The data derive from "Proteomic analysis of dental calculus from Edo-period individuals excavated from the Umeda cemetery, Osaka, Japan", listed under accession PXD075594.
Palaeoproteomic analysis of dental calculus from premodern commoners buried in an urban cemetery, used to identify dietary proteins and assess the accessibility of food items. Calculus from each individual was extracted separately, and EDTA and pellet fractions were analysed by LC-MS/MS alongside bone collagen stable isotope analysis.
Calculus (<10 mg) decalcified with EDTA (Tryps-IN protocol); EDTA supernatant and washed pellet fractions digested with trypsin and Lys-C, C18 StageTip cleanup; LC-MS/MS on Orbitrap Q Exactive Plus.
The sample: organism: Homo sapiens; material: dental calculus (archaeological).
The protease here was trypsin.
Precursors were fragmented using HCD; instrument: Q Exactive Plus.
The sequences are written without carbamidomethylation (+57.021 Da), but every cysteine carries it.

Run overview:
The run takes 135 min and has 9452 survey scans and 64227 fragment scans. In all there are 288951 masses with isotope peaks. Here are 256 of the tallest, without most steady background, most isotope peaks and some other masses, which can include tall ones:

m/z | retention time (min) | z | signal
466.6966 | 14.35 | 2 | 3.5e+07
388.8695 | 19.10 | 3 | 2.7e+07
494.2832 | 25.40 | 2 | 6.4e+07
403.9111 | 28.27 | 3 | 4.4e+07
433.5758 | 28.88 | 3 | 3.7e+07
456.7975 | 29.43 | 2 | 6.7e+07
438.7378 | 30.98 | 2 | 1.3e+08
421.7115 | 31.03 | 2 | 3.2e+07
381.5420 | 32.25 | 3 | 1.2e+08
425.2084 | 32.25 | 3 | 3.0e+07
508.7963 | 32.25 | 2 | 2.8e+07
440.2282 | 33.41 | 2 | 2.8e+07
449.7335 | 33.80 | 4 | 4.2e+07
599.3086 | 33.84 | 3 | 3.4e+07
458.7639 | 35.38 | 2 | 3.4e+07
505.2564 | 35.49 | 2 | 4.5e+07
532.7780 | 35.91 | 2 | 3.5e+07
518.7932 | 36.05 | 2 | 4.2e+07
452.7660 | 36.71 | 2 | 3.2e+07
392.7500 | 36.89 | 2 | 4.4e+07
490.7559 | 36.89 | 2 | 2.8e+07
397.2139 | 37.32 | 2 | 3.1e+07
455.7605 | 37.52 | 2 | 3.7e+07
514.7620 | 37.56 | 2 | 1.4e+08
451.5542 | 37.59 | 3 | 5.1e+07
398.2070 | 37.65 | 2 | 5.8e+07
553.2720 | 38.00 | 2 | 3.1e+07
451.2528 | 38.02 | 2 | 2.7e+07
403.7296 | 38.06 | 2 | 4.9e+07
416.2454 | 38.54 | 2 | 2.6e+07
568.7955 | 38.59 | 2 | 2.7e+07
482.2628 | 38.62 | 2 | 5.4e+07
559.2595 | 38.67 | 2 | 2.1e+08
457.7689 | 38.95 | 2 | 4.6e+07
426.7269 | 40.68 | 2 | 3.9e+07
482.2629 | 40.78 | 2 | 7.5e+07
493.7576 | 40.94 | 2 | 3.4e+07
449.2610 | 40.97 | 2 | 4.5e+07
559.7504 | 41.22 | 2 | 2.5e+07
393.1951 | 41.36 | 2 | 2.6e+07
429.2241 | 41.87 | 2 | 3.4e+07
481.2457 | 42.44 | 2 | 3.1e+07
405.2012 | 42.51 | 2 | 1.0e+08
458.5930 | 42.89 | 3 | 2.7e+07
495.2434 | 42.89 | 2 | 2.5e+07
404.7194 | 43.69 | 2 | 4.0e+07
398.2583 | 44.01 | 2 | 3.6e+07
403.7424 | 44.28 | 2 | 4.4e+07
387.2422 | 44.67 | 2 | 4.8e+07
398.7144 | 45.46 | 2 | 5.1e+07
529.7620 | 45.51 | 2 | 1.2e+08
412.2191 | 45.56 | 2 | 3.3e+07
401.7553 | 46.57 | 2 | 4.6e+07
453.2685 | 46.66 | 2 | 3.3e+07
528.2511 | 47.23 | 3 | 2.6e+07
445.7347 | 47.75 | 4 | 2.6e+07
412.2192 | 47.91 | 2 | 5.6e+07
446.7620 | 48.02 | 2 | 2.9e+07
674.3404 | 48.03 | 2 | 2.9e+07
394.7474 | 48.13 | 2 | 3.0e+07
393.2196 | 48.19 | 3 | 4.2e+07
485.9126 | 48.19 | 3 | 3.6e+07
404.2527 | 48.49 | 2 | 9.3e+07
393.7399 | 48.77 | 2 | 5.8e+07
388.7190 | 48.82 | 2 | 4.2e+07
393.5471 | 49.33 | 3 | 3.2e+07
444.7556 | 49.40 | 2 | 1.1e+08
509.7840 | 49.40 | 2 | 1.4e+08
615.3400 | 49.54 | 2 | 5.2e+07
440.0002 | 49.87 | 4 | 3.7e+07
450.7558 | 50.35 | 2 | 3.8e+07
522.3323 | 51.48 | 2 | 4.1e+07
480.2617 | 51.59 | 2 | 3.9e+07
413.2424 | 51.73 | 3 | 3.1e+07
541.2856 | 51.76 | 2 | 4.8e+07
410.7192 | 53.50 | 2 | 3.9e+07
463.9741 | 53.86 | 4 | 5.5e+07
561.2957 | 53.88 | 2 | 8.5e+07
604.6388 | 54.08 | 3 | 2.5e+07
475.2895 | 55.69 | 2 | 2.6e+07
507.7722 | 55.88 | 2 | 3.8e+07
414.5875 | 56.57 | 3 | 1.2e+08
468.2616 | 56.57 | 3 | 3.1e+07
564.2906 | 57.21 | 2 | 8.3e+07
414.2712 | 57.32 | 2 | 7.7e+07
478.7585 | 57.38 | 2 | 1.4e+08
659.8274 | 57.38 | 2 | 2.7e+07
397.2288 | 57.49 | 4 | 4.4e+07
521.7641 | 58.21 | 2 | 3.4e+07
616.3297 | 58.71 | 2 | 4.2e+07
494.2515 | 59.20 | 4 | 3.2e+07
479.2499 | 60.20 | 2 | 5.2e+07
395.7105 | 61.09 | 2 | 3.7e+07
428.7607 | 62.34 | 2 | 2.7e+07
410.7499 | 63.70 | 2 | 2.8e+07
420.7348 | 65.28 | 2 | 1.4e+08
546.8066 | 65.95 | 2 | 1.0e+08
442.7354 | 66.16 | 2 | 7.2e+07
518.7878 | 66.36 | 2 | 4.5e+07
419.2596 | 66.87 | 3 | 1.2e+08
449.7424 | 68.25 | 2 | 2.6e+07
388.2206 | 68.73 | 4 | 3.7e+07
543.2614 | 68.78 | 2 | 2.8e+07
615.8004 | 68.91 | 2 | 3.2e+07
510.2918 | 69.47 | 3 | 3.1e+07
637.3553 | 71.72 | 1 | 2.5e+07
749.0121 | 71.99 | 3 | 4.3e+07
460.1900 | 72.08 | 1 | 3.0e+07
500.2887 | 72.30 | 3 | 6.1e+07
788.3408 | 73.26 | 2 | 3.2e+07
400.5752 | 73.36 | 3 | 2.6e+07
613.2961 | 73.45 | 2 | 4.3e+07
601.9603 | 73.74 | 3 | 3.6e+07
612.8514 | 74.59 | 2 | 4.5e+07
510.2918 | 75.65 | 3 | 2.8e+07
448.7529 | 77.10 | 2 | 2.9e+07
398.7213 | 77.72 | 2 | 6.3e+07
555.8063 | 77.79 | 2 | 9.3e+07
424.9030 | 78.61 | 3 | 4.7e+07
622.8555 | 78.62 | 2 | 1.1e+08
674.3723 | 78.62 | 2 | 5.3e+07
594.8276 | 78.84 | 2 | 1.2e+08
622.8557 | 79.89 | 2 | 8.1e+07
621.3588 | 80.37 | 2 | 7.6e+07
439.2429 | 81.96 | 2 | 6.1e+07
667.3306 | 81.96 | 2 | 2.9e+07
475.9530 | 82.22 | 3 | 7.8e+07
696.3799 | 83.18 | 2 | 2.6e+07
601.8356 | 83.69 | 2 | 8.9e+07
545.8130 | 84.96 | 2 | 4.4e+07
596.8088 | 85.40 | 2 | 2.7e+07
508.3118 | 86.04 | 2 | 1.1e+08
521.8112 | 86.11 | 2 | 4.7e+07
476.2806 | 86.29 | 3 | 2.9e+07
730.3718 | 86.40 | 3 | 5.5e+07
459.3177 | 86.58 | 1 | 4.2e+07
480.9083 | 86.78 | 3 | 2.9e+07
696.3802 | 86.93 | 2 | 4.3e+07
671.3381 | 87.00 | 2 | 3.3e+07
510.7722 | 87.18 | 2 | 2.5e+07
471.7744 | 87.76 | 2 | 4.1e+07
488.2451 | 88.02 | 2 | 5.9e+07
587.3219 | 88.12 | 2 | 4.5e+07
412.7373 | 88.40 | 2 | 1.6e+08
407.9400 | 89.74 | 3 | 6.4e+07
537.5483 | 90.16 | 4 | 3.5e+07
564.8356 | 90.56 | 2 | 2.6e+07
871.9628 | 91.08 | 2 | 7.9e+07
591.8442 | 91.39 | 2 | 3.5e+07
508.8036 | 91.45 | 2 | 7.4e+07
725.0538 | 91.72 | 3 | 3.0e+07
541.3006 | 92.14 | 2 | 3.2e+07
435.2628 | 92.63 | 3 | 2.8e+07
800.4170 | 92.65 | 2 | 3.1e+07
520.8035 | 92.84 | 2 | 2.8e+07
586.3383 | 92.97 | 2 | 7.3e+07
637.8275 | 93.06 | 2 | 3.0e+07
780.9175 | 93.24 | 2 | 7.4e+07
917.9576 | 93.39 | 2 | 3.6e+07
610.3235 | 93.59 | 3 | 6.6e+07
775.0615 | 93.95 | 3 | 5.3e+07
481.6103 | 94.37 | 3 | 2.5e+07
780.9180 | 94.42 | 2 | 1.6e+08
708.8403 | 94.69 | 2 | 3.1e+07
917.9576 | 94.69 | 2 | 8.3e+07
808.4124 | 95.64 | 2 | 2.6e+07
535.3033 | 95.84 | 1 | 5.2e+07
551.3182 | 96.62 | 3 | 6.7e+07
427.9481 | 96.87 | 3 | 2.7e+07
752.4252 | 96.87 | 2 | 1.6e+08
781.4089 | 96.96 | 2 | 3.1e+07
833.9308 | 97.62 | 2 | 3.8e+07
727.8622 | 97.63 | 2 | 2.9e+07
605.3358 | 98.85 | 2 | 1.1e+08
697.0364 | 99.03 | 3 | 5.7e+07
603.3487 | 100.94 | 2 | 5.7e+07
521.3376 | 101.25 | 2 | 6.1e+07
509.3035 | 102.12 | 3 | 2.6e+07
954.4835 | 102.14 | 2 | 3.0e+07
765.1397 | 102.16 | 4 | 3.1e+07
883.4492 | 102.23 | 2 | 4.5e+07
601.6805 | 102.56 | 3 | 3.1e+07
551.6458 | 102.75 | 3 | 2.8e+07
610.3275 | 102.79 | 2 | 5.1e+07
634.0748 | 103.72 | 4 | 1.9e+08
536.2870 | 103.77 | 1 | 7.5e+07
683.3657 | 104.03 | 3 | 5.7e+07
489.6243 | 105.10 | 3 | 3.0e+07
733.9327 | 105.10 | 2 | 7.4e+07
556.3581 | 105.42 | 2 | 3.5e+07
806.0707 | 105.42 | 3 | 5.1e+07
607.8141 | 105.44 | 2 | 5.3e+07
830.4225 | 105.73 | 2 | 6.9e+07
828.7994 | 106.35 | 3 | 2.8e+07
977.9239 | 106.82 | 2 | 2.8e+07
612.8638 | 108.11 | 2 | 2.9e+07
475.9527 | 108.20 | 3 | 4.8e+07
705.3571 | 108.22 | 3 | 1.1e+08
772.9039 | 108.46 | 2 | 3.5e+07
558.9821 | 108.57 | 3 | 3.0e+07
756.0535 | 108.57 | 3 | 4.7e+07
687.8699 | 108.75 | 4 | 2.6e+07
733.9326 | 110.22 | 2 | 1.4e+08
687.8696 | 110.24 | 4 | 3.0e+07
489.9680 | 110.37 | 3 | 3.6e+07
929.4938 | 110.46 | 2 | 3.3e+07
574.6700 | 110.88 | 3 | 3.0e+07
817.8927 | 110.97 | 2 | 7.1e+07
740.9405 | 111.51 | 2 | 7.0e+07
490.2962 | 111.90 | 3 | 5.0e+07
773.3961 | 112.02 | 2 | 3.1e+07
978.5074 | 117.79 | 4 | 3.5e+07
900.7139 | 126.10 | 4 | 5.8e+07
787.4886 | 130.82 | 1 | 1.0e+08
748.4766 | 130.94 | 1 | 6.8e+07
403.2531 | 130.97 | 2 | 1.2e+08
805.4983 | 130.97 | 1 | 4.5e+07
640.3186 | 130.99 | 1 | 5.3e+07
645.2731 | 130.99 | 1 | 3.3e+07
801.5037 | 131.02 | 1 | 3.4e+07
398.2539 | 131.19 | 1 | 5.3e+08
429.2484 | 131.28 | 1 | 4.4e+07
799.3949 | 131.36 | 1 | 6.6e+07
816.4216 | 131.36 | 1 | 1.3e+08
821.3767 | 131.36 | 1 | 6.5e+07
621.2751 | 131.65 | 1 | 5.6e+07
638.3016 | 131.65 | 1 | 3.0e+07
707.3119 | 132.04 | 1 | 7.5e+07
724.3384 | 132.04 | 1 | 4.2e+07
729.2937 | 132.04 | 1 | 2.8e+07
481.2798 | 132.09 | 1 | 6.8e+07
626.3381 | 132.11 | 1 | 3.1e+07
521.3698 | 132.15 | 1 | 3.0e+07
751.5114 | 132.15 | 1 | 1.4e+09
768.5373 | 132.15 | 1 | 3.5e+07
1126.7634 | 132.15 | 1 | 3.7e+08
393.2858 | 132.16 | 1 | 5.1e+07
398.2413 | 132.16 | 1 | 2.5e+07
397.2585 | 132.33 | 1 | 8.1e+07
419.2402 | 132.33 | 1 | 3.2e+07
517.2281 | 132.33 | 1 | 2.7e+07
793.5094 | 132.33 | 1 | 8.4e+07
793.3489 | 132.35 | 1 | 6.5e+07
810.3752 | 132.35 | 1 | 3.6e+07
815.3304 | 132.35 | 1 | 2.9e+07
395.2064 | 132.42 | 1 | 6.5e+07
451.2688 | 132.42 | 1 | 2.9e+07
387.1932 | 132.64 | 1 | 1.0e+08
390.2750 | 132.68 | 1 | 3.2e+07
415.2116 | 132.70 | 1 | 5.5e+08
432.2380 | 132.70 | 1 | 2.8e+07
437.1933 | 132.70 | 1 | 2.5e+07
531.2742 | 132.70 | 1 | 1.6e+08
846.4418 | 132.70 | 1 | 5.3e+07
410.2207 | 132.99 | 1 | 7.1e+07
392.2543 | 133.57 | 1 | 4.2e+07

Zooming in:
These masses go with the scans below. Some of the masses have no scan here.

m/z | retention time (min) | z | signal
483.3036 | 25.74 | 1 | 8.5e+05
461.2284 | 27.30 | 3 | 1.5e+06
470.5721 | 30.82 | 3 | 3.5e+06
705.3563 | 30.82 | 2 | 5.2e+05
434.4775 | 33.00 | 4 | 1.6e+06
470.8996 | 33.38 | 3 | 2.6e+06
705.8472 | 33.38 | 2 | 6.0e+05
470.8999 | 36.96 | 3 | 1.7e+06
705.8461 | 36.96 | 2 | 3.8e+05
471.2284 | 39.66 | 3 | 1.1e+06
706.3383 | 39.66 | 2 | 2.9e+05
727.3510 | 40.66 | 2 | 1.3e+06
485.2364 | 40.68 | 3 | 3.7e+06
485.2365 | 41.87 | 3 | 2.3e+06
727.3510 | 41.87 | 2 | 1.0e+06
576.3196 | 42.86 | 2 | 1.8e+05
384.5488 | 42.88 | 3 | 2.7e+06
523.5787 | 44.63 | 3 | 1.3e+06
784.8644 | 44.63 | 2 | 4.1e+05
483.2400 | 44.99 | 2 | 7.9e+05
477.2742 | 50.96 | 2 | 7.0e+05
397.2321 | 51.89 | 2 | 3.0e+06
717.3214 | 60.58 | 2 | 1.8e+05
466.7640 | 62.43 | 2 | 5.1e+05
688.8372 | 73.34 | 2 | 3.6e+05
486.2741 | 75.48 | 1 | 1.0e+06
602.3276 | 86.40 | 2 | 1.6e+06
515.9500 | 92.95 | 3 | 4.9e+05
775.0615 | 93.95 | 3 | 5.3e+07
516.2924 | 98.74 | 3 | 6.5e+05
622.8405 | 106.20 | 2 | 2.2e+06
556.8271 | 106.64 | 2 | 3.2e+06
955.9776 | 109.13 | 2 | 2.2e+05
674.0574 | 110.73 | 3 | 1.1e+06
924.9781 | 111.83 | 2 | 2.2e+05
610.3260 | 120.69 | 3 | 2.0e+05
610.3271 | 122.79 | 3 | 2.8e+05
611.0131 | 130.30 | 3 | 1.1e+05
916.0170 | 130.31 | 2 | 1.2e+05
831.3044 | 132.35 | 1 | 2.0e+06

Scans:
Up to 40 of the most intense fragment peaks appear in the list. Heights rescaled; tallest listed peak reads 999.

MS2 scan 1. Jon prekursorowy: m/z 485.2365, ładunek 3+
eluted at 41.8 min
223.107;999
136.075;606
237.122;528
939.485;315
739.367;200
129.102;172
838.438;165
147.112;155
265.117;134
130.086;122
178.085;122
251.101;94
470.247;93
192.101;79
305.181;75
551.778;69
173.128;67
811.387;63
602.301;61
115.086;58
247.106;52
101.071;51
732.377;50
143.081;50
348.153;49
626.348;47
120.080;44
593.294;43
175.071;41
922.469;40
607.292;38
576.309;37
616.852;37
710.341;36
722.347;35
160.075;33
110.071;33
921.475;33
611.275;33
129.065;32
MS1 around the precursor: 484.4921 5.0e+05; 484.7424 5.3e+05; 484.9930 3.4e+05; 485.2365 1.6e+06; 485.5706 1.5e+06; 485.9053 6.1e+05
Match: SYTYTVYRDGTK - very high, 99%
Fragment annotation: 147.112 = y1, 305.181 = y3, 576.309 = y5, 739.367 = y6, 838.438 = y7, 939.485 = y8, 470.247 = y8^2, 551.778 = y9^2, 602.301 = y10^2, 251.101 = b2, 129.102 = y1-H2O, 130.086 = y1-NH3, 722.347 = y6-NH3, 921.475 = y8-H2O, 593.294 = y10-H2O^2, 223.107 = a2, 237.122 = int(YT-CO), 247.106 = int(YT-H2O), 265.117 = int(YT), 136.075 = imm Y

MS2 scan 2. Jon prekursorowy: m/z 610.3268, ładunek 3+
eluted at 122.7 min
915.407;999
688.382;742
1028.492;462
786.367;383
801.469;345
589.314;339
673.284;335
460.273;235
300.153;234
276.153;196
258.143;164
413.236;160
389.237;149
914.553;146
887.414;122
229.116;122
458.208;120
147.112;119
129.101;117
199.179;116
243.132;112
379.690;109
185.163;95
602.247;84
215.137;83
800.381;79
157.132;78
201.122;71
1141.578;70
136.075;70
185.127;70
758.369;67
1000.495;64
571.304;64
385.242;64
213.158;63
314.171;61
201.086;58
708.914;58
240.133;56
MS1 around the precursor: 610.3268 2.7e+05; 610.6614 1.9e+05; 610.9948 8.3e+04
Match: DSNREALELIVEAIEK - very high, 99%
Fragment annotation: 147.112 = y1, 276.153 = y2, 389.237 = y3, 460.273 = y4, 589.314 = y5, 688.382 = y6, 801.469 = y7, 914.553 = y8, 602.247 = b5, 673.284 = b6, 786.367 = b7, 915.407 = b8, 458.208 = b8^2, 1028.492 = b9, 1141.578 = b10, 129.101 = y1-H2O, 258.143 = y2-H2O, 571.304 = y5-H2O, 758.369 = a7, 887.414 = a8, 1000.495 = a9, 157.132 = int(AL-CO), 185.127 = int(AL), 185.163 = int(IV-CO), 201.086 = int(EA), 201.122 = int(VE-CO), 213.158 = int(IV), 215.137 = int(LE-CO), 229.116 = int(VE), 243.132 = int(LE), 300.153 = int(VEA), 314.171 = int(EAL), 413.236 = int(IVEA)

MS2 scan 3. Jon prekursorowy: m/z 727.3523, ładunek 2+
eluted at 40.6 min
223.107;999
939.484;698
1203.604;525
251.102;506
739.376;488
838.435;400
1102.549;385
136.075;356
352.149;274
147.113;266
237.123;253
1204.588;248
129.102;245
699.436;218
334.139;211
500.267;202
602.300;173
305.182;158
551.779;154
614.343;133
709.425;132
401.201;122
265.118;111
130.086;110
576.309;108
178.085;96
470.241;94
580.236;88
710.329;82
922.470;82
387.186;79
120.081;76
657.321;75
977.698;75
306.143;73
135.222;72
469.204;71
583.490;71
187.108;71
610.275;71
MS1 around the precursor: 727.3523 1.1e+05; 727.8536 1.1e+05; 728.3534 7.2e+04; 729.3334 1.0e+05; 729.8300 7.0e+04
Same neutral mass as scan 1, at another charge. Shared peaks include scan 1's y3, y5, y6, y7, y8, y8^2, y9^2 and y10^2.
Match: SYTYTVYRDGTK - very high, 99%
Fragment annotation: 147.113 = y1, 305.182 = y3, 576.309 = y5, 739.376 = y6, 838.435 = y7, 939.484 = y8, 470.241 = y8^2, 1102.549 = y9, 551.779 = y9^2, 1203.604 = y10, 602.300 = y10^2, 251.102 = b2, 352.149 = b3, 129.102 = y1-H2O, 130.086 = y1-NH3, 922.470 = y8-NH3, 334.139 = b3-H2O, 223.107 = a2, 237.123 = int(YT-CO), 265.118 = int(YT), 136.075 = imm Y

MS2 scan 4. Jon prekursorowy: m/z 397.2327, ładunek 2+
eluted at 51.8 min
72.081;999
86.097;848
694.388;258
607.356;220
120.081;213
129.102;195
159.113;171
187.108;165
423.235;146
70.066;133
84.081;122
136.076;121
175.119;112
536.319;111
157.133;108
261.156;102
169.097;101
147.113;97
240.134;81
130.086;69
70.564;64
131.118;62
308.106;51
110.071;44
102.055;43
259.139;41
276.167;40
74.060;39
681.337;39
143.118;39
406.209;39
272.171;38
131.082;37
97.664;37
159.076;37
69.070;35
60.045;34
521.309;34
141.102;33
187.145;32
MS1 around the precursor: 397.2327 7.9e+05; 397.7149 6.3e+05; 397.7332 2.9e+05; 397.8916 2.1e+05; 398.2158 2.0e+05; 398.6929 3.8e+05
Match: VSALFTR - very high, 99%
Fragment annotation: 175.119 = y1, 276.167 = y2, 423.235 = y3, 536.319 = y4, 607.356 = y5, 694.388 = y6, 187.108 = b2, 259.139 = y2-NH3, 406.209 = y3-NH3, 169.097 = b2-H2O, 240.134 = b3-H2O, 159.113 = a2, 131.082 = int(SA-CO), 159.076 = int(SA), 60.045 = imm S, 72.081 = imm V, 74.060 = imm T, 86.097 = imm L/I, 120.081 = imm F

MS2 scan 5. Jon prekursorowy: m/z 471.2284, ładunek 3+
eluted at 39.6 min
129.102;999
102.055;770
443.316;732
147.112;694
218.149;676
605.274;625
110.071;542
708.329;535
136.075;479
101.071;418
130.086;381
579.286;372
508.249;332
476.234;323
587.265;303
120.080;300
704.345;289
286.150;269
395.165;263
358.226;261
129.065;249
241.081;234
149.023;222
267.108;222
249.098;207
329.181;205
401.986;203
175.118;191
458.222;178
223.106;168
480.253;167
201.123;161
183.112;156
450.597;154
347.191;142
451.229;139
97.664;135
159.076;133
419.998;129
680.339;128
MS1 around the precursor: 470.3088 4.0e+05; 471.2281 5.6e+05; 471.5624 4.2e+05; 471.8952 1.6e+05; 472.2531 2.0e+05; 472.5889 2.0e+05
Match: GAEHLAQ(deam)VQ(deam)EEAK - very high, 99%
Fragment annotation: 147.112 = y1, 218.149 = y2, 347.191 = y3, 476.234 = y4, 605.274 = y5, 704.345 = y6, 129.065 = b2, 395.165 = b4, 508.249 = b5, 579.286 = b6, 708.329 = b7, 129.102 = y1-H2O, 130.086 = y1-NH3, 201.123 = y2-NH3, 329.181 = y3-H2O, 458.222 = y4-H2O, 587.265 = y5-H2O, 101.071 = a2, 480.253 = a5, 680.339 = a7, 249.098 = int(EH-H2O), 267.108 = int(EH), 451.229 = int(AEHL), 102.055 = imm E, 110.071 = imm H

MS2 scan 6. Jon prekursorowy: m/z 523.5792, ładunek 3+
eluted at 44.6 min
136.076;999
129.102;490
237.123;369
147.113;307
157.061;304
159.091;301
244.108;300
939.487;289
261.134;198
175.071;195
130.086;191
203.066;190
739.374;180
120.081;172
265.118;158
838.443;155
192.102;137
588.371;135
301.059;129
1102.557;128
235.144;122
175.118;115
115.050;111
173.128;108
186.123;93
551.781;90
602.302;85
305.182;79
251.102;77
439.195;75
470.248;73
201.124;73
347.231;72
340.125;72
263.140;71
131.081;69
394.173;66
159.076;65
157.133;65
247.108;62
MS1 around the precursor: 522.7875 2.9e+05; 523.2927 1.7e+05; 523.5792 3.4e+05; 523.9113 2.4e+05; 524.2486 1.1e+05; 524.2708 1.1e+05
Match: SDYTYTVYRDGTK - very high, 99%
Fragment annotation: 147.113 = y1, 305.182 = y3, 739.374 = y6, 838.443 = y7, 939.487 = y8, 470.248 = y8^2, 1102.557 = y9, 551.781 = y9^2, 602.302 = y10^2, 203.066 = b2, 129.102 = y1-H2O, 130.086 = y1-NH3, 175.071 = a2, 131.081 = int(GT-CO), 159.076 = int(GT), 173.128 = int(TV-CO), 201.124 = int(TV), 235.144 = int(VY-CO), 237.123 = int(YT-CO), 247.108 = int(YT-H2O), 263.140 = int(VY), 265.118 = int(YT), 136.076 = imm Y

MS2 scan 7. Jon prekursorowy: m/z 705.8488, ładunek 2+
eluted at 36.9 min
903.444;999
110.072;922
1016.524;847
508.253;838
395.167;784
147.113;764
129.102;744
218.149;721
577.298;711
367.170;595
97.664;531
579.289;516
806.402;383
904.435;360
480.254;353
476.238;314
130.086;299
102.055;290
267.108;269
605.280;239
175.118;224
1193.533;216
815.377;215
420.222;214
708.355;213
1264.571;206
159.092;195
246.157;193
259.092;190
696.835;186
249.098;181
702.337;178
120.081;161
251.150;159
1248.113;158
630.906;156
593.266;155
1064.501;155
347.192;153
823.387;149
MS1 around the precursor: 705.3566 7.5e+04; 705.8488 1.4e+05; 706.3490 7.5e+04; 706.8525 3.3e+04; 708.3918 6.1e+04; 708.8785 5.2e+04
Relative to scan 5, the neutral mass is about 0.98 Da lighter. Recurring here: that scan's b4, b5, b6, y1, y2, y3, y4 and y5.
Match: GAEHLAQVQ(deam)EEAK - very high, 99%
Fragment annotation: 147.113 = y1, 218.149 = y2, 347.192 = y3, 476.238 = y4, 605.280 = y5, 903.444 = y8, 1016.524 = y9, 577.298 = y10^2, 395.167 = b4, 508.253 = b5, 579.289 = b6, 806.402 = b8, 1064.501 = b10, 1193.533 = b11, 1264.571 = b12, 129.102 = y1-H2O, 130.086 = y1-NH3, 815.377 = y7-NH3, 367.170 = a4, 480.254 = a5, 696.835 = precursor-H2O^2, 249.098 = int(EH-H2O), 251.150 = int(HL), 259.092 = int(Q(deam)E), 267.108 = int(EH), 102.055 = imm E, 110.072 = imm H

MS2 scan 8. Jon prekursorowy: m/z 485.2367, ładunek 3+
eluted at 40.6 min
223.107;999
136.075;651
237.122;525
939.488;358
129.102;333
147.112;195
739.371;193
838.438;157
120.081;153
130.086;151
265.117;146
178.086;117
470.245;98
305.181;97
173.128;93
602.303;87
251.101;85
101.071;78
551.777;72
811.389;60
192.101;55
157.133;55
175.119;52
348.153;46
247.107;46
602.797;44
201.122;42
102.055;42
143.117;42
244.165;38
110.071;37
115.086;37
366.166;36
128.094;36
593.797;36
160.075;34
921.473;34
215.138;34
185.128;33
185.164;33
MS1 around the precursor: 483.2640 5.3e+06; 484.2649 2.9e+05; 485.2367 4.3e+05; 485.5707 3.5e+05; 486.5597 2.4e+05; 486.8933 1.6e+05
Same precursor as scan 1. The peaks in common include scan 1's y1, y3, y6, y7, y8, y8^2, y9^2 and y10^2.
Match: SYTYTVYRDGTK - very high, 99%
Fragment annotation: 147.112 = y1, 305.181 = y3, 739.371 = y6, 838.438 = y7, 939.488 = y8, 470.245 = y8^2, 551.777 = y9^2, 602.303 = y10^2, 251.101 = b2, 129.102 = y1-H2O, 130.086 = y1-NH3, 921.473 = y8-H2O, 223.107 = a2, 173.128 = int(TV-CO), 201.122 = int(TV), 237.122 = int(YT-CO), 247.107 = int(YT-H2O), 265.117 = int(YT), 348.153 = int(TYT-H2O), 366.166 = int(TYT), 136.075 = imm Y

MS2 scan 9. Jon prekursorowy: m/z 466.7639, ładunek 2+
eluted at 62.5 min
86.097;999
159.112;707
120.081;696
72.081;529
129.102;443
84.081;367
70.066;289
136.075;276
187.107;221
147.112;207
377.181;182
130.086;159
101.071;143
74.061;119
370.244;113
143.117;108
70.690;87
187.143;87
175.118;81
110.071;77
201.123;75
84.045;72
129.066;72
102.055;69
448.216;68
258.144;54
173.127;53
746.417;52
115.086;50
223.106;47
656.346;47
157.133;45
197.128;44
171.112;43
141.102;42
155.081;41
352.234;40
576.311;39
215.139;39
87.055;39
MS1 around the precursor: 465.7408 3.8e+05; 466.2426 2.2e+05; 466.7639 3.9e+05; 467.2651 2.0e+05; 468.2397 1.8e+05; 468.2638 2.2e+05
Match: SVAVKAPGFG - high, 85%
Fragment annotation: 223.106 = y2, 377.181 = y4, 448.216 = y5, 576.311 = y6, 746.417 = y8, 187.107 = b2, 258.144 = b3, 159.112 = a2, 143.117 = int(VA-CO), 155.081 = int(PG), 171.112 = int(VA), 370.244 = int(AVKA), 70.066 = imm P, 72.081 = imm V, 84.081 = imm K-NH3, 120.081 = imm F

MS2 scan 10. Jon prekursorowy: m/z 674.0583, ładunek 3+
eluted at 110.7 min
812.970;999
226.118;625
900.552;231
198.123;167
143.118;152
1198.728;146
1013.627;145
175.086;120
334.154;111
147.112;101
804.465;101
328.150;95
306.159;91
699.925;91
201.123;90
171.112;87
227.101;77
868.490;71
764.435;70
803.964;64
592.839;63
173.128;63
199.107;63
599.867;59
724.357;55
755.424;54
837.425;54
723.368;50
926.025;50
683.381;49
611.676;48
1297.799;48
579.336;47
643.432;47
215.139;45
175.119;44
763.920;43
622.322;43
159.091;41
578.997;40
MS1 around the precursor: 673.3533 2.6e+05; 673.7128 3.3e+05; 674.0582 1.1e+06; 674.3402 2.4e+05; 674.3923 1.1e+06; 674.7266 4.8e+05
Match: GLPQPETVGQLGTVLRNLK - very high, 99%
Fragment annotation: 147.112 = y1, 643.432 = y5, 900.552 = y8, 1198.728 = y11, 599.867 = y11^2, 1297.799 = y12, 699.925 = y13^2, 764.435 = y14^2, 812.970 = y15^2, 171.112 = b2, 622.322 = b6, 723.368 = b7, 803.964 = y15-H2O^2, 804.465 = y15-NH3^2, 868.490 = y16-NH3^2, 143.118 = a2, 173.128 = int(TV-CO), 198.123 = int(PQ-CO), 199.107 = int(PE-CO), 201.123 = int(TV), 226.118 = int(PQ), 227.101 = int(PE), 328.150 = int(PET)

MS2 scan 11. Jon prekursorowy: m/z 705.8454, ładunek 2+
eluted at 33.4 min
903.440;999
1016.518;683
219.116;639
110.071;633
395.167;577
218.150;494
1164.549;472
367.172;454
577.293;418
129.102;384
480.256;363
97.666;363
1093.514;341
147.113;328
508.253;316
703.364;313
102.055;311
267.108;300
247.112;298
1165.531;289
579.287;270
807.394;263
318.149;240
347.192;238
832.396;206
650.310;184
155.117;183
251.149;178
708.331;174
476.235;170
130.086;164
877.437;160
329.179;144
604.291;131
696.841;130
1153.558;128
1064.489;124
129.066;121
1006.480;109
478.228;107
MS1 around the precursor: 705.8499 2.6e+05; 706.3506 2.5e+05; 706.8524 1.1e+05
The same precursor as scan 7, but 4 min earlier. A modification may sit on another residue here, which would move the fragments between the two sites. The peaks in common include that scan's b10, y1, y2, y3, y4, y8, y9 and y10^2.
Match: GAEHLAQ(deam)VQEEAK - very high, 99%
Fragment annotation: 147.113 = y1, 218.150 = y2, 347.192 = y3, 476.235 = y4, 604.291 = y5, 703.364 = y6, 832.396 = y7, 903.440 = y8, 1016.518 = y9, 577.293 = y10^2, 129.066 = b2, 395.167 = b4, 508.253 = b5, 579.287 = b6, 708.331 = b7, 807.394 = b8, 1064.489 = b10, 129.102 = y1-H2O, 130.086 = y1-NH3, 329.179 = y3-H2O, 367.172 = a4, 480.256 = a5, 696.841 = precursor-H2O^2, 251.149 = int(HL), 267.108 = int(EH), 102.055 = imm E, 110.071 = imm H

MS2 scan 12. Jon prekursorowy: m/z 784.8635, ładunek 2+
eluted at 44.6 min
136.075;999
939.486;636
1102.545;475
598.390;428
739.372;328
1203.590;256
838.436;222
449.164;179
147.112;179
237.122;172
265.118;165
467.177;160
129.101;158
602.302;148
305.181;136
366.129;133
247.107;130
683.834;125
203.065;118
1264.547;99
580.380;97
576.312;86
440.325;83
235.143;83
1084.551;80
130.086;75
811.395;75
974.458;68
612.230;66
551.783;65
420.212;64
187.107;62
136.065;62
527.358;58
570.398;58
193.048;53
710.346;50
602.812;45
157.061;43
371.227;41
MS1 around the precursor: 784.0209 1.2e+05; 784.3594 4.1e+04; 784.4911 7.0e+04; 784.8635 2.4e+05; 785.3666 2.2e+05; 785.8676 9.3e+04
The same neutral mass as scan 6, in a different charge state and at about the same time. Recurring here: that scan's y1, y3, y6, y7, y8, y9, y9^2 and y10^2.
Match: SDYTYTVYRDGTK - very high, 99%
Fragment annotation: 147.112 = y1, 305.181 = y3, 420.212 = y4, 576.312 = y5, 739.372 = y6, 838.436 = y7, 939.486 = y8, 1102.545 = y9, 551.783 = y9^2, 1203.590 = y10, 602.302 = y10^2, 683.834 = y11^2, 203.065 = b2, 366.129 = b3, 467.177 = b4, 1264.547 = b10, 129.101 = y1-H2O, 130.086 = y1-NH3, 1084.551 = y9-H2O, 449.164 = b4-H2O, 612.230 = b5-H2O, 237.122 = int(YT-CO), 247.107 = int(YT-H2O), 265.118 = int(YT), 136.075 = imm Y

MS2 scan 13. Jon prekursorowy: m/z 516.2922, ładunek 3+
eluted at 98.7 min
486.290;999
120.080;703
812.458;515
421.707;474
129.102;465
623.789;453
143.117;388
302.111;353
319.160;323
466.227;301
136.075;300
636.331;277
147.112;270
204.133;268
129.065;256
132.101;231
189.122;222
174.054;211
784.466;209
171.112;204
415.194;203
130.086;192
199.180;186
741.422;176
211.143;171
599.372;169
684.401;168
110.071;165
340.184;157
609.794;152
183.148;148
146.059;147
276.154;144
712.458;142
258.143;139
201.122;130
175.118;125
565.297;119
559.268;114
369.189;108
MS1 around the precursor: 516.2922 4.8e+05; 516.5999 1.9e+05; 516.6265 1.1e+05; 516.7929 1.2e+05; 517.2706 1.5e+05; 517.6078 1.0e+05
Match: SLRVLDGAVAVFDGK - very high, 99%
Fragment annotation: 147.112 = y1, 204.133 = y2, 319.160 = y3, 466.227 = y4, 565.297 = y5, 636.331 = y6, 201.122 = b2, 684.401 = b6, 741.422 = b7, 812.458 = b8, 129.102 = y1-H2O, 130.086 = y1-NH3, 784.466 = a8, 120.080 = imm F

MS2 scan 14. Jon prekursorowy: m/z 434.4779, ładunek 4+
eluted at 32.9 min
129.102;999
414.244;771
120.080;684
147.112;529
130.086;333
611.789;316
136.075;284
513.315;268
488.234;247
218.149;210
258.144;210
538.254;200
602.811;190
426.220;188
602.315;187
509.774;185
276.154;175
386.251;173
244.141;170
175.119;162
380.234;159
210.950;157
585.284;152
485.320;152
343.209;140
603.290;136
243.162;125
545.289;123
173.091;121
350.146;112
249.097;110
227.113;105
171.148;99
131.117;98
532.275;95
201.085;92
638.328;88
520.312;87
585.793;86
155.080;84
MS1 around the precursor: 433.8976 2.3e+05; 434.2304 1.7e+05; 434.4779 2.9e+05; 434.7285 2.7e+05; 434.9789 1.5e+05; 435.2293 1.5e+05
Match: SRVAVFSRDANAQN(deam)AK - low, 55% or SRVAVFSRDANAQ(deam)NAK - very low, 30% or SRVAVFSRDAN(deam)AQNAK - very low, 10%
The doubt is over which residue is modified.
Fragment annotation (first sequence): 147.112 = y1, 218.149 = y2, 532.275 = y5, 538.254 = y10^2, 611.789 = y11^2, 244.141 = b2, 343.209 = b3, 414.244 = b4, 513.315 = b5, 509.774 = b9^2, 545.289 = b10^2, 602.315 = b11^2, 129.102 = y1-H2O, 130.086 = y1-NH3, 603.290 = y11-NH3^2, 227.113 = b2-NH3, 386.251 = a4, 485.320 = a5, 120.080 = imm F, 602.811 = b11^2 M+1

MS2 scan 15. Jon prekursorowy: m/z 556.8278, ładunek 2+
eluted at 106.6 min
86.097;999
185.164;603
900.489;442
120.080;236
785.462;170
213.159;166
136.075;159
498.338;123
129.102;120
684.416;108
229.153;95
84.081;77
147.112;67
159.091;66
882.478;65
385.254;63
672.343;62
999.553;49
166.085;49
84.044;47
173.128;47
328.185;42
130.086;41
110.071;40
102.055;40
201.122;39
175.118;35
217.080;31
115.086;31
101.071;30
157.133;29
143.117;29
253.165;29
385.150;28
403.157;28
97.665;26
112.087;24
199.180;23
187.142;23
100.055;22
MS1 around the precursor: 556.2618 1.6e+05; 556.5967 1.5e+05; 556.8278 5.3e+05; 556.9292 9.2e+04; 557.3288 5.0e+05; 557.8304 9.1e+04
Match: LVDTWLRPL - very high, 99%
Fragment annotation: 229.153 = y2, 385.254 = y3, 498.338 = y4, 684.416 = y5, 785.462 = y6, 900.489 = y7, 999.553 = y8, 213.159 = b2, 328.185 = b3, 882.478 = y7-H2O, 185.164 = a2, 217.080 = int(DT), 385.150 = int(DTW-H2O), 403.157 = int(DTW), 86.097 = imm L/I, 112.087 = imm R-NH3, 159.091 = imm W

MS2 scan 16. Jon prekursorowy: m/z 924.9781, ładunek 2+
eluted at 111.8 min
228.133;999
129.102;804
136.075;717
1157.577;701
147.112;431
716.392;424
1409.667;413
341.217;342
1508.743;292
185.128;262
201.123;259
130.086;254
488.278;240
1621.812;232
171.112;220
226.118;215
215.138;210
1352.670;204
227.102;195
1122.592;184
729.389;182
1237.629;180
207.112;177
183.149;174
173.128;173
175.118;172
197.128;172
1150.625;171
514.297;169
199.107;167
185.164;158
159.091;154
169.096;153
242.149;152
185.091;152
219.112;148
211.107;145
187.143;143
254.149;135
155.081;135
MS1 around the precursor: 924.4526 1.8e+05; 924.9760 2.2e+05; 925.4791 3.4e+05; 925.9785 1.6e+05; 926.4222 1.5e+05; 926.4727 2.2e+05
Match: VQIVGDDFFVTNPERL - low, 50% or VQLVGDDFFVTNPERL - low, 50%
I/L variants: identical fragment masses.
Fragment annotation (first sequence): 514.297 = y4, 729.389 = y6, 1122.592 = y9, 1237.629 = y10, 1409.667 = y12, 1508.743 = y13, 1621.812 = y14, 228.133 = b2, 341.217 = b3, 211.107 = b2-NH3

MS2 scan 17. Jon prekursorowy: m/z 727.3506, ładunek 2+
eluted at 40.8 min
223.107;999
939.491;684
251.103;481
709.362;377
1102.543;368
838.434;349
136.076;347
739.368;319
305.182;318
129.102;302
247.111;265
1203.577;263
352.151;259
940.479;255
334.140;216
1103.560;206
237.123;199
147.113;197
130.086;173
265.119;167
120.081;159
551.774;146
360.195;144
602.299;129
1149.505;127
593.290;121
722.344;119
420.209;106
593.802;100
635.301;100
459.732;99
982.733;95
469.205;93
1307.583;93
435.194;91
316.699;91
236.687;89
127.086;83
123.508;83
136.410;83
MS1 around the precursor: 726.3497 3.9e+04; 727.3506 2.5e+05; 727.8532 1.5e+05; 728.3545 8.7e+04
The same neutral mass as scan 1, in a different charge state. Recurring here: scan 1's b2, y1, y3, y6, y7, y8, y9^2 and y10^2.
Match: SYTYTVYRDGTK - very high, 99%
Fragment annotation: 147.113 = y1, 305.182 = y3, 420.209 = y4, 739.368 = y6, 838.434 = y7, 939.491 = y8, 1102.543 = y9, 551.774 = y9^2, 1203.577 = y10, 602.299 = y10^2, 251.103 = b2, 352.151 = b3, 1149.505 = b9, 1307.583 = b11, 129.102 = y1-H2O, 130.086 = y1-NH3, 722.344 = y6-NH3, 593.290 = y10-H2O^2, 593.802 = y10-NH3^2, 334.140 = b3-H2O, 223.107 = a2, 435.194 = int(YRD), 136.076 = imm Y

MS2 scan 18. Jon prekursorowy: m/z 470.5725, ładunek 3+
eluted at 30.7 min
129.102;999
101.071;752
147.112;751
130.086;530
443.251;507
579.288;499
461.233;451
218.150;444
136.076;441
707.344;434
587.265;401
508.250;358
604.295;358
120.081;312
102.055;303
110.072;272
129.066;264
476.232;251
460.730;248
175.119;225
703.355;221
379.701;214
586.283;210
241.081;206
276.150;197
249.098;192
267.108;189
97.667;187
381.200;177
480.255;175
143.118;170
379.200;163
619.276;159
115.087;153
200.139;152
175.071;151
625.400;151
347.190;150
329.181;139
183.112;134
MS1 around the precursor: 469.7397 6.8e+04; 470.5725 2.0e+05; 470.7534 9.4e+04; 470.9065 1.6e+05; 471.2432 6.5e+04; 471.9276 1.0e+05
Relative to scan 11, the neutral mass is about 0.98 Da lighter. The peaks in common include scan 11's b5, b6, y1, y2, y3, y4, y5 and y6. Moved by the same mass: that scan's b7 to 707.344.
Match: GAEHLAQVQEEAK - very high, 99%
Fragment annotation: 147.112 = y1, 218.150 = y2, 347.190 = y3, 476.232 = y4, 604.295 = y5, 703.355 = y6, 129.066 = b2, 508.250 = b5, 579.288 = b6, 707.344 = b7, 129.102 = y1-H2O, 130.086 = y1-NH3, 200.139 = y2-H2O, 329.181 = y3-H2O, 586.283 = y5-H2O, 587.265 = y5-NH3, 101.071 = a2, 480.255 = a5, 249.098 = int(EH-H2O), 267.108 = int(EH), 102.055 = imm E, 110.072 = imm H

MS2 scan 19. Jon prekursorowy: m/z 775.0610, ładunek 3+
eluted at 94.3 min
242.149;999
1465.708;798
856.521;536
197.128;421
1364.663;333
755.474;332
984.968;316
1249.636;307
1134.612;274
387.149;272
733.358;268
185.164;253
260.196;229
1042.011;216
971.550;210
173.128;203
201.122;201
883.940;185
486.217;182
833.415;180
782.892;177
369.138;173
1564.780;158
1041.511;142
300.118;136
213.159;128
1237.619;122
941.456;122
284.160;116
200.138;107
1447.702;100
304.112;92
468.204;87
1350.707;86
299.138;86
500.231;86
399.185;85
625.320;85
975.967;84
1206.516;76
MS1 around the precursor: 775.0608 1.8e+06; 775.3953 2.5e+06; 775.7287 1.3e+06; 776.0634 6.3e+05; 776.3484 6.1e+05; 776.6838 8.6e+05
Match: LGAIN(deam)STLSN(deam)QSKEAFIDWAR - very low, 35% or LGAIN(deam)STLSNQ(deam)SKEAFIDWAR - very low, 25%
The doubt is over which residue is modified.
Fragment annotation (first sequence): 1465.708 = y12, 733.358 = y12^2, 833.415 = y14^2, 883.940 = y15^2, 984.968 = y17^2, 1041.511 = y18^2, 242.149 = b3, 1447.702 = y12-H2O, 975.967 = y17-H2O^2, 304.112 = int(N(deam)ST), 1042.011 = y18^2 M+1

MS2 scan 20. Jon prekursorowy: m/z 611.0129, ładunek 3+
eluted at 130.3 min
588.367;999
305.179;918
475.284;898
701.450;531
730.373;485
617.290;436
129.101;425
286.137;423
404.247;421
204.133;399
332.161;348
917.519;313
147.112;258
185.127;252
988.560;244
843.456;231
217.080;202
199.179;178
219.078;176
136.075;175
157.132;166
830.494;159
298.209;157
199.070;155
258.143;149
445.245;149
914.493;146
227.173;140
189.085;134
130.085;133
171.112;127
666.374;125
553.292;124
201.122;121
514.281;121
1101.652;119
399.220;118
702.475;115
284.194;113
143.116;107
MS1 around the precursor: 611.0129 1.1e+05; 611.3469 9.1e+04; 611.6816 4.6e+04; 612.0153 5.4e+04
Match: DGIIM(ox)ALLASEIIAVTGK - very high, 99%
Fragment annotation: 147.112 = y1, 204.133 = y2, 305.179 = y3, 404.247 = y4, 475.284 = y5, 588.367 = y6, 701.450 = y7, 830.494 = y8, 917.519 = y9, 988.560 = y10, 1101.652 = y11, 286.137 = b3, 399.220 = b4, 617.290 = b6, 730.373 = b7, 843.456 = b8, 914.493 = b9, 129.101 = y1-H2O, 130.085 = y1-NH3, 553.292 = b6-CH4SO, 666.374 = b7-CH4SO, 258.143 = a3, 143.116 = int(GI-CO), 157.132 = int(AL-CO), 171.112 = int(GI), 185.127 = int(AL), 189.085 = int(SE-CO), 199.070 = int(SE-H2O), 199.179 = int(II-CO), 201.122 = int(VT), 217.080 = int(SE), 219.078 = int(M(ox)A), 227.173 = int(II), 284.194 = int(GII), 298.209 = int(ALL), 332.161 = int(IM(ox)A), 445.245 = int(IIM(ox)A)

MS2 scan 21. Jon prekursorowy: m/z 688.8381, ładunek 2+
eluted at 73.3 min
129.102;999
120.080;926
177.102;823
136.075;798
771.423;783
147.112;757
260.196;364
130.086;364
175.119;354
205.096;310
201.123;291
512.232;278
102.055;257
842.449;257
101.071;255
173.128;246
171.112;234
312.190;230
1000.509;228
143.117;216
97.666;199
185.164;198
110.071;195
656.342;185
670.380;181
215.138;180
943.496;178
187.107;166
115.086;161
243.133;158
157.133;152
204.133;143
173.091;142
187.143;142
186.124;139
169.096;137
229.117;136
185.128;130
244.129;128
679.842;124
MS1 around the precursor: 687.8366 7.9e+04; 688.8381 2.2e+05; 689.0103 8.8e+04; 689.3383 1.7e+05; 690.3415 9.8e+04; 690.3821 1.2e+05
Match: GFGDGTAPAEVN(deam)LK - high, 90%
Fragment annotation: 147.112 = y1, 260.196 = y2, 771.423 = y7, 205.096 = b2, 129.102 = y1-H2O, 130.086 = y1-NH3, 177.102 = a2, 169.096 = int(AP), 173.091 = int(TA), 201.123 = int(EV-CO), 229.117 = int(EV), 512.232 = int(PAEVN(deam)), 102.055 = imm E, 120.080 = imm F

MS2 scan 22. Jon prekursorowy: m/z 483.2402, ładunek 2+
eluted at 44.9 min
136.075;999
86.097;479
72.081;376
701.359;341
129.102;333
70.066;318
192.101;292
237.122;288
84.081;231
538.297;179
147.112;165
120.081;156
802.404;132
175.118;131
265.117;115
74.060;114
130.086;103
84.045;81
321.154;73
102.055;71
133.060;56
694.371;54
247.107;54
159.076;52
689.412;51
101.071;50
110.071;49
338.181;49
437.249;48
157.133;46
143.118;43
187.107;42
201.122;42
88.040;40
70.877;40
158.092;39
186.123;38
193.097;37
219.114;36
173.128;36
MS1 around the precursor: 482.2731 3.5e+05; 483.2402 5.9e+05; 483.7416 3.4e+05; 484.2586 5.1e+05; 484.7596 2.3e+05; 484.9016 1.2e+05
Match: YTYTVYR - very high, 99%
Fragment annotation: 175.118 = y1, 338.181 = y2, 437.249 = y3, 538.297 = y4, 701.359 = y5, 802.404 = y6, 265.117 = b2, 158.092 = y1-NH3, 321.154 = y2-NH3, 247.107 = b2-H2O, 237.122 = a2, 173.128 = int(TV-CO), 201.122 = int(TV), 72.081 = imm V, 74.060 = imm T, 136.075 = imm Y

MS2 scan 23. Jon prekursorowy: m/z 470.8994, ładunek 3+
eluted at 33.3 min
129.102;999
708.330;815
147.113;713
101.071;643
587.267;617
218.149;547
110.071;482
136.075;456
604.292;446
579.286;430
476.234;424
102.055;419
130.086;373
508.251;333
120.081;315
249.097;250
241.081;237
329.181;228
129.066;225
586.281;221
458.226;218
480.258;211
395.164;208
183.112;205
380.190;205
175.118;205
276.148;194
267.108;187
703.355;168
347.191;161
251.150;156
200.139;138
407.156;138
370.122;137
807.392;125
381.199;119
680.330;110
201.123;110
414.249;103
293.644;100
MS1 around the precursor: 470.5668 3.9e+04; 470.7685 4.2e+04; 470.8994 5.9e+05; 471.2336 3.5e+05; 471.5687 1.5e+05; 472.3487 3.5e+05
Same neutral mass as scan 11, in a different charge state and at about the same time. The peaks in common include scan 11's b7, b8, y1, y2, y3, y4, y5 and y6.
Match: GAEHLAQ(deam)VQEEAK - very high, 99%
Fragment annotation: 147.113 = y1, 218.149 = y2, 347.191 = y3, 476.234 = y4, 604.292 = y5, 703.355 = y6, 129.066 = b2, 395.164 = b4, 508.251 = b5, 579.286 = b6, 708.330 = b7, 807.392 = b8, 129.102 = y1-H2O, 130.086 = y1-NH3, 200.139 = y2-H2O, 201.123 = y2-NH3, 329.181 = y3-H2O, 458.226 = y4-H2O, 586.281 = y5-H2O, 587.267 = y5-NH3, 293.644 = y5-H2O^2, 101.071 = a2, 480.258 = a5, 680.330 = a7, 249.097 = int(EH-H2O), 251.150 = int(HL), 267.108 = int(EH), 380.190 = int(EHL), 102.055 = imm E, 110.071 = imm H

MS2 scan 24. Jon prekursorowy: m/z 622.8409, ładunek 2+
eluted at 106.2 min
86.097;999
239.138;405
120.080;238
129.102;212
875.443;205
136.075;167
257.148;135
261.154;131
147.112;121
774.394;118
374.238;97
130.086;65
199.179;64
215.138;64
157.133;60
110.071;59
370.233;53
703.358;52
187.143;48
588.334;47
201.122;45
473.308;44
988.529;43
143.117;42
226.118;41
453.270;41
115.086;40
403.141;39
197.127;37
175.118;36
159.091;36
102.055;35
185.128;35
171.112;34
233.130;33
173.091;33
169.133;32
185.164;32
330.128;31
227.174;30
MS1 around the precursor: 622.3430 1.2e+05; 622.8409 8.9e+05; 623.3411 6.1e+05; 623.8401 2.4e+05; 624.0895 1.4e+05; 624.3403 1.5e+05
Match: (ac)-TLLTADDVLNK - very high, 99%
Fragment annotation: 147.112 = y1, 261.154 = y2, 374.238 = y3, 473.308 = y4, 588.334 = y5, 703.358 = y6, 774.394 = y7, 875.443 = y8, 988.529 = y9, 257.148 = b2, 370.233 = b3, 129.102 = y1-H2O, 130.086 = y1-NH3, 239.138 = b2-H2O, 453.270 = b4-H2O, 173.091 = int(TA), 187.143 = int(LT-CO), 197.127 = int(LT-H2O), 199.179 = int(LL-CO), 215.138 = int(LT), 227.174 = int(LL), 330.128 = int(DDV), 403.141 = int(TADD), 86.097 = imm L/I

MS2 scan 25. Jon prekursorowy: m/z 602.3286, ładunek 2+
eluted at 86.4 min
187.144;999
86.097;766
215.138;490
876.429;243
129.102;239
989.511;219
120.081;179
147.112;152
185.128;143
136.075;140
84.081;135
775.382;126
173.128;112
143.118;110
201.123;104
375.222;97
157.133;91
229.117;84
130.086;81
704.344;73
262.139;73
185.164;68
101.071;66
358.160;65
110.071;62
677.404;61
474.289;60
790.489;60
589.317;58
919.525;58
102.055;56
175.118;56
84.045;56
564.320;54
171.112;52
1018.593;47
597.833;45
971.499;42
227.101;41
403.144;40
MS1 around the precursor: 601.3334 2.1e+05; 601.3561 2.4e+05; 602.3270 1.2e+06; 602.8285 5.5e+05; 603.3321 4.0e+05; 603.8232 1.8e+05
Match: TLLTADDVLN(deam)K - very high, 99%
Fragment annotation: 147.112 = y1, 262.139 = y2, 375.222 = y3, 474.289 = y4, 589.317 = y5, 704.344 = y6, 775.382 = y7, 876.429 = y8, 989.511 = y9, 215.138 = b2, 129.102 = y1-H2O, 130.086 = y1-NH3, 971.499 = y9-H2O, 187.144 = a2, 201.123 = int(LN(deam)-CO), 229.117 = int(LN(deam)), 403.144 = int(TADD), 84.081 = imm K-NH3, 86.097 = imm L/I

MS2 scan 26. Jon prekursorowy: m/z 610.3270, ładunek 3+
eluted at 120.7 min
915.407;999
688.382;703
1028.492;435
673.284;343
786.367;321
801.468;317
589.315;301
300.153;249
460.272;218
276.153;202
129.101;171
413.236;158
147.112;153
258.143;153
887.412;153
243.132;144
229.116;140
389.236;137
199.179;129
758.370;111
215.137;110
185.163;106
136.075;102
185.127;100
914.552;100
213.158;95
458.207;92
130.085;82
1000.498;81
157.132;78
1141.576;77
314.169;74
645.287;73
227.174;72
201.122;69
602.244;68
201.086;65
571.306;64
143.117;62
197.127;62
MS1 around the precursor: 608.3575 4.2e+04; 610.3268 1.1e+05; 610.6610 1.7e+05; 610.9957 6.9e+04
The same precursor as scan 2, but 2 min earlier. Recurring here: scan 2's y1, y2, y3, y4, y5, y6, y7 and y8.
Match: DSNREALELIVEAIEK - very high, 99%
Fragment annotation: 147.112 = y1, 276.153 = y2, 389.236 = y3, 460.272 = y4, 589.315 = y5, 688.382 = y6, 801.468 = y7, 914.552 = y8, 602.244 = b5, 673.284 = b6, 786.367 = b7, 915.407 = b8, 458.207 = b8^2, 1028.492 = b9, 1141.576 = b10, 129.101 = y1-H2O, 130.085 = y1-NH3, 258.143 = y2-H2O, 571.306 = y5-H2O, 645.287 = a6, 758.370 = a7, 887.412 = a8, 1000.498 = a9, 157.132 = int(AL-CO), 185.127 = int(AL), 185.163 = int(IV-CO), 199.179 = int(LI-CO), 201.086 = int(EA), 201.122 = int(VE-CO), 213.158 = int(IV), 215.137 = int(LE-CO), 227.174 = int(LI), 229.116 = int(VE), 243.132 = int(LE), 300.153 = int(VEA), 314.169 = int(EAL), 413.236 = int(IVEA)

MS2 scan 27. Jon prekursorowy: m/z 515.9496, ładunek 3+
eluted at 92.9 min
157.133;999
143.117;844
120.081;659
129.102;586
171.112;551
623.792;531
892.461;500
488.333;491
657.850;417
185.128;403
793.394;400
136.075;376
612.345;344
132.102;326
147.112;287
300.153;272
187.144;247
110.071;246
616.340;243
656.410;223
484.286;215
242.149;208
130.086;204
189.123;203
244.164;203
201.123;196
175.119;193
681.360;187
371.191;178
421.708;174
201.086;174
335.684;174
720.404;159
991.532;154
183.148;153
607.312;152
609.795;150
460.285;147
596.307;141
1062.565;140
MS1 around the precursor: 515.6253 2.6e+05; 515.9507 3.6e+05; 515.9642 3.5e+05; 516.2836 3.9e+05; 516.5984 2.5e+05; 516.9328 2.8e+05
Match: ALGIEAVVFDRGGNK - very high, 99%
Fragment annotation: 147.112 = y1, 793.394 = y7, 892.461 = y8, 991.532 = y9, 1062.565 = y10, 596.307 = y11^2, 681.360 = y13^2, 185.128 = b2, 242.149 = b3, 129.102 = y1-H2O, 130.086 = y1-NH3, 157.133 = a2, 300.153 = int(GIE), 371.191 = int(GIEA), 120.081 = imm F

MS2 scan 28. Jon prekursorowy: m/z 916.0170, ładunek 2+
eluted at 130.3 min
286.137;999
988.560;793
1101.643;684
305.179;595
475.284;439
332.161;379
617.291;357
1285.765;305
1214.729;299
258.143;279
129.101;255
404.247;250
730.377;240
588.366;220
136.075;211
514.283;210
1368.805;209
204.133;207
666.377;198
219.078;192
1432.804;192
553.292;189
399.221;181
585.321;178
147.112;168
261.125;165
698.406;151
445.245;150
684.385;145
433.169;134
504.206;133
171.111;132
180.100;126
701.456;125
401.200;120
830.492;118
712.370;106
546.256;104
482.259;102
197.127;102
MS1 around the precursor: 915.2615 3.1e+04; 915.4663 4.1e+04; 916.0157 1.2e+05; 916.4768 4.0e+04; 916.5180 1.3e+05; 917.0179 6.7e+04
The same neutral mass as scan 20, at another charge and at about the same time. Shared peaks include that scan's y3, y4, y5, y6, y7, y8, y10 and y11.
Match: DGIIM(ox)ALLASEIIAVTGK - very high, 99%
Fragment annotation: 147.112 = y1, 204.133 = y2, 305.179 = y3, 404.247 = y4, 475.284 = y5, 588.366 = y6, 701.456 = y7, 830.492 = y8, 988.560 = y10, 1101.643 = y11, 1214.729 = y12, 1285.765 = y13, 1432.804 = y14, 286.137 = b3, 399.221 = b4, 546.256 = b5, 617.291 = b6, 730.377 = b7, 129.101 = y1-H2O, 1368.805 = y14-CH4SO, 482.259 = b5-CH4SO, 553.292 = b6-CH4SO, 666.377 = b7-CH4SO, 712.370 = b7-H2O, 258.143 = a3, 171.111 = int(GI), 219.078 = int(M(ox)A), 261.125 = int(IM(ox)), 332.161 = int(IM(ox)A), 401.200 = int(LASE), 445.245 = int(IIM(ox)A)

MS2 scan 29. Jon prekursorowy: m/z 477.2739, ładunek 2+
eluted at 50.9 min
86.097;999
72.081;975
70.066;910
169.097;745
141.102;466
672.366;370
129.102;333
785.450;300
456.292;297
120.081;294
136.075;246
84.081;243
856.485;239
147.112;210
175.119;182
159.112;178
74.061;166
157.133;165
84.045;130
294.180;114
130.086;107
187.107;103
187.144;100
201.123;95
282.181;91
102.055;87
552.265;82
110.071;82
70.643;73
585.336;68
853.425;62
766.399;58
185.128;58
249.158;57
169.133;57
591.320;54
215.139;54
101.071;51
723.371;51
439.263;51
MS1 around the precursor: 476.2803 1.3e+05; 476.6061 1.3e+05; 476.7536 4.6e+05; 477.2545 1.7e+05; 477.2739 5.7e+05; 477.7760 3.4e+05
Match: PAISEPLAR - very high, 99%
Fragment annotation: 175.119 = y1, 456.292 = y4, 585.336 = y5, 672.366 = y6, 785.450 = y7, 856.485 = y8, 169.097 = b2, 282.181 = b3, 439.263 = y4-NH3, 141.102 = a2, 157.133 = int(AI-CO), 185.128 = int(AI), 201.123 = int(IS), 70.066 = imm P, 84.045 = imm E-H2O, 86.097 = imm L/I, 102.055 = imm E

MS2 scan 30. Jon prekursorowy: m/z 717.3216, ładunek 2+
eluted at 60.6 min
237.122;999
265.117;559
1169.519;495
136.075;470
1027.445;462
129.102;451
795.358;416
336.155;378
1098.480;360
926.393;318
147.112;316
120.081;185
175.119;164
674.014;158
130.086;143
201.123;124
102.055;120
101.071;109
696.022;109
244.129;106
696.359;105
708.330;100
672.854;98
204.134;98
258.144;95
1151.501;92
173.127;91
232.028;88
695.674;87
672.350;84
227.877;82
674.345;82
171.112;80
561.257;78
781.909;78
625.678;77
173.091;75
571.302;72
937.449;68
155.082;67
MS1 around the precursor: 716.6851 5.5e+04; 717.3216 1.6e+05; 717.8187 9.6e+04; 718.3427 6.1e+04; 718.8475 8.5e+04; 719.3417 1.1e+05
Match: TYAATMSFQREE - very high, 99%
Fragment annotation: 561.257 = y4, 708.330 = y5, 795.358 = y6, 926.393 = y7, 1027.445 = y8, 1098.480 = y9, 1169.519 = y10, 265.117 = b2, 336.155 = b3, 1151.501 = y10-H2O, 237.122 = a2, 155.082 = int(AT-H2O), 173.091 = int(AT), 244.129 = int(AAT), 101.071 = imm Q, 102.055 = imm E, 120.081 = imm F, 136.075 = imm Y

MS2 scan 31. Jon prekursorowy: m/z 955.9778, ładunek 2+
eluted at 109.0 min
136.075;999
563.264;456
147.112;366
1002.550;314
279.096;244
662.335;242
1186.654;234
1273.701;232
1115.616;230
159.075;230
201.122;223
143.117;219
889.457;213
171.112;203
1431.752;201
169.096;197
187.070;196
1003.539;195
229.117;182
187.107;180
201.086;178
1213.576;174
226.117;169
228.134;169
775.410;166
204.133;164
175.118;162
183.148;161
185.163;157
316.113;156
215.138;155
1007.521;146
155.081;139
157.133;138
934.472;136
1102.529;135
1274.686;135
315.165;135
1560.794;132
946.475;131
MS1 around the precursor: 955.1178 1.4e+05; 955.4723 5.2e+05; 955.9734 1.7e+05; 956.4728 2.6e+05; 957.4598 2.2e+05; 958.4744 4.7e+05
Match: YDAEGTSAILNIVTEEGK picked at isotope +1 - very high, 99%
Fragment annotation: 147.112 = y1, 204.133 = y2, 563.264 = y5, 662.335 = y6, 775.410 = y7, 889.457 = y8, 1002.550 = y9, 1115.616 = y10, 1186.654 = y11, 1273.701 = y12, 1431.752 = y14, 1560.794 = y15, 279.096 = b2, 187.107 = y2-NH3, 315.165 = y3-H2O, 946.475 = precursor-H2O^2, 159.075 = int(GT), 187.070 = int(DA), 201.086 = int(AE), 201.122 = int(VT), 228.134 = int(LN), 316.113 = int(DAE), 136.075 = imm Y

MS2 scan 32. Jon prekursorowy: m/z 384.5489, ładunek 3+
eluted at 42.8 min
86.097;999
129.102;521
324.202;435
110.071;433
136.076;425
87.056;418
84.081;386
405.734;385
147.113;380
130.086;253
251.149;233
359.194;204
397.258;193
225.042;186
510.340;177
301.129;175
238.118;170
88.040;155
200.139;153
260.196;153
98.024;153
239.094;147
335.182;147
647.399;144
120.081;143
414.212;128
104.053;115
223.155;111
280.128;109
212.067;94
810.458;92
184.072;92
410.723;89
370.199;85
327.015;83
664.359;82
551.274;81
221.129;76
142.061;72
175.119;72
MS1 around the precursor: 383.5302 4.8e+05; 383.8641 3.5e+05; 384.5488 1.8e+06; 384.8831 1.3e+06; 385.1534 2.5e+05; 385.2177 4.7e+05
Match: NNIYHIHIK - very high, 99%
Fragment annotation: 147.113 = y1, 260.196 = y2, 397.258 = y3, 510.340 = y4, 647.399 = y5, 324.202 = y5^2, 810.458 = y6, 405.734 = y6^2, 129.102 = y1-H2O, 130.086 = y1-NH3, 212.067 = b2-NH3, 87.056 = a1, 223.155 = int(HI-CO), 251.149 = int(HI), 301.129 = int(YH), 414.212 = int(IYH), 551.274 = int(YHIH), 84.081 = imm K-NH3, 86.097 = imm L/I, 110.071 = imm H, 136.076 = imm Y

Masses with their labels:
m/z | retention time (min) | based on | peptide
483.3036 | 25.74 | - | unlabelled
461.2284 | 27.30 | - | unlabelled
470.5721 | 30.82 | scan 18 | GAEHLAQVQEEAK
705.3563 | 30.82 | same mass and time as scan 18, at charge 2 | GAEHLAQVQEEAK
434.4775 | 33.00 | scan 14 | SRVAVFSRDANAQN(deam)AK (site uncertain)
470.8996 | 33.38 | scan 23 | GAEHLAQ(deam)VQEEAK
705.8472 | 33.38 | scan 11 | GAEHLAQ(deam)VQEEAK
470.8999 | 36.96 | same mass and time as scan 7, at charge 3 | GAEHLAQVQ(deam)EEAK
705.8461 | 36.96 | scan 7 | GAEHLAQVQ(deam)EEAK
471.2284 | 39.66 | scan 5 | GAEHLAQ(deam)VQ(deam)EEAK
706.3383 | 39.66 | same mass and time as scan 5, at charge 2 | GAEHLAQ(deam)VQ(deam)EEAK
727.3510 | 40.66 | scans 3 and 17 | SYTYTVYRDGTK
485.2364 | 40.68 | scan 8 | SYTYTVYRDGTK
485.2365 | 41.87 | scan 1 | SYTYTVYRDGTK
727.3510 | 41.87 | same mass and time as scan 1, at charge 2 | SYTYTVYRDGTK
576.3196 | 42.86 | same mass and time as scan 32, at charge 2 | NNIYHIHIK
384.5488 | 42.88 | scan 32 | NNIYHIHIK
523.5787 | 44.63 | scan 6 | SDYTYTVYRDGTK
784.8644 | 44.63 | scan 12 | SDYTYTVYRDGTK
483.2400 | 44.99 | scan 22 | YTYTVYR
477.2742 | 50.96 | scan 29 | PAISEPLAR
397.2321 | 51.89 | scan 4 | VSALFTR
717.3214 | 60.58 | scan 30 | TYAATMSFQREE
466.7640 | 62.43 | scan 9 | SVAVKAPGFG
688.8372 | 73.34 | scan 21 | GFGDGTAPAEVN(deam)LK
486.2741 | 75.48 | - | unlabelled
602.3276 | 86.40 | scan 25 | TLLTADDVLN(deam)K
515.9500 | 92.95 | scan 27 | ALGIEAVVFDRGGNK
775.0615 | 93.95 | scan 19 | LGAIN(deam)STLSN(deam)QSKEAFIDWAR (only a guess)
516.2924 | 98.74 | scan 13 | SLRVLDGAVAVFDGK
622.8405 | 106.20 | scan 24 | (ac)-TLLTADDVLNK
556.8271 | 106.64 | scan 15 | LVDTWLRPL
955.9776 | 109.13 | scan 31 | YDAEGTSAILNIVTEEGK picked at isotope +1
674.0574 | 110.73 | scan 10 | GLPQPETVGQLGTVLRNLK
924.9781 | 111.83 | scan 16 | VQIVGDDFFVTNPERL (I or L uncertain)
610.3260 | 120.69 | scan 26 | DSNREALELIVEAIEK
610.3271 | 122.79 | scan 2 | DSNREALELIVEAIEK
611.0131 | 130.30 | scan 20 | DGIIM(ox)ALLASEIIAVTGK
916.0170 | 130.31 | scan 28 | DGIIM(ox)ALLASEIIAVTGK
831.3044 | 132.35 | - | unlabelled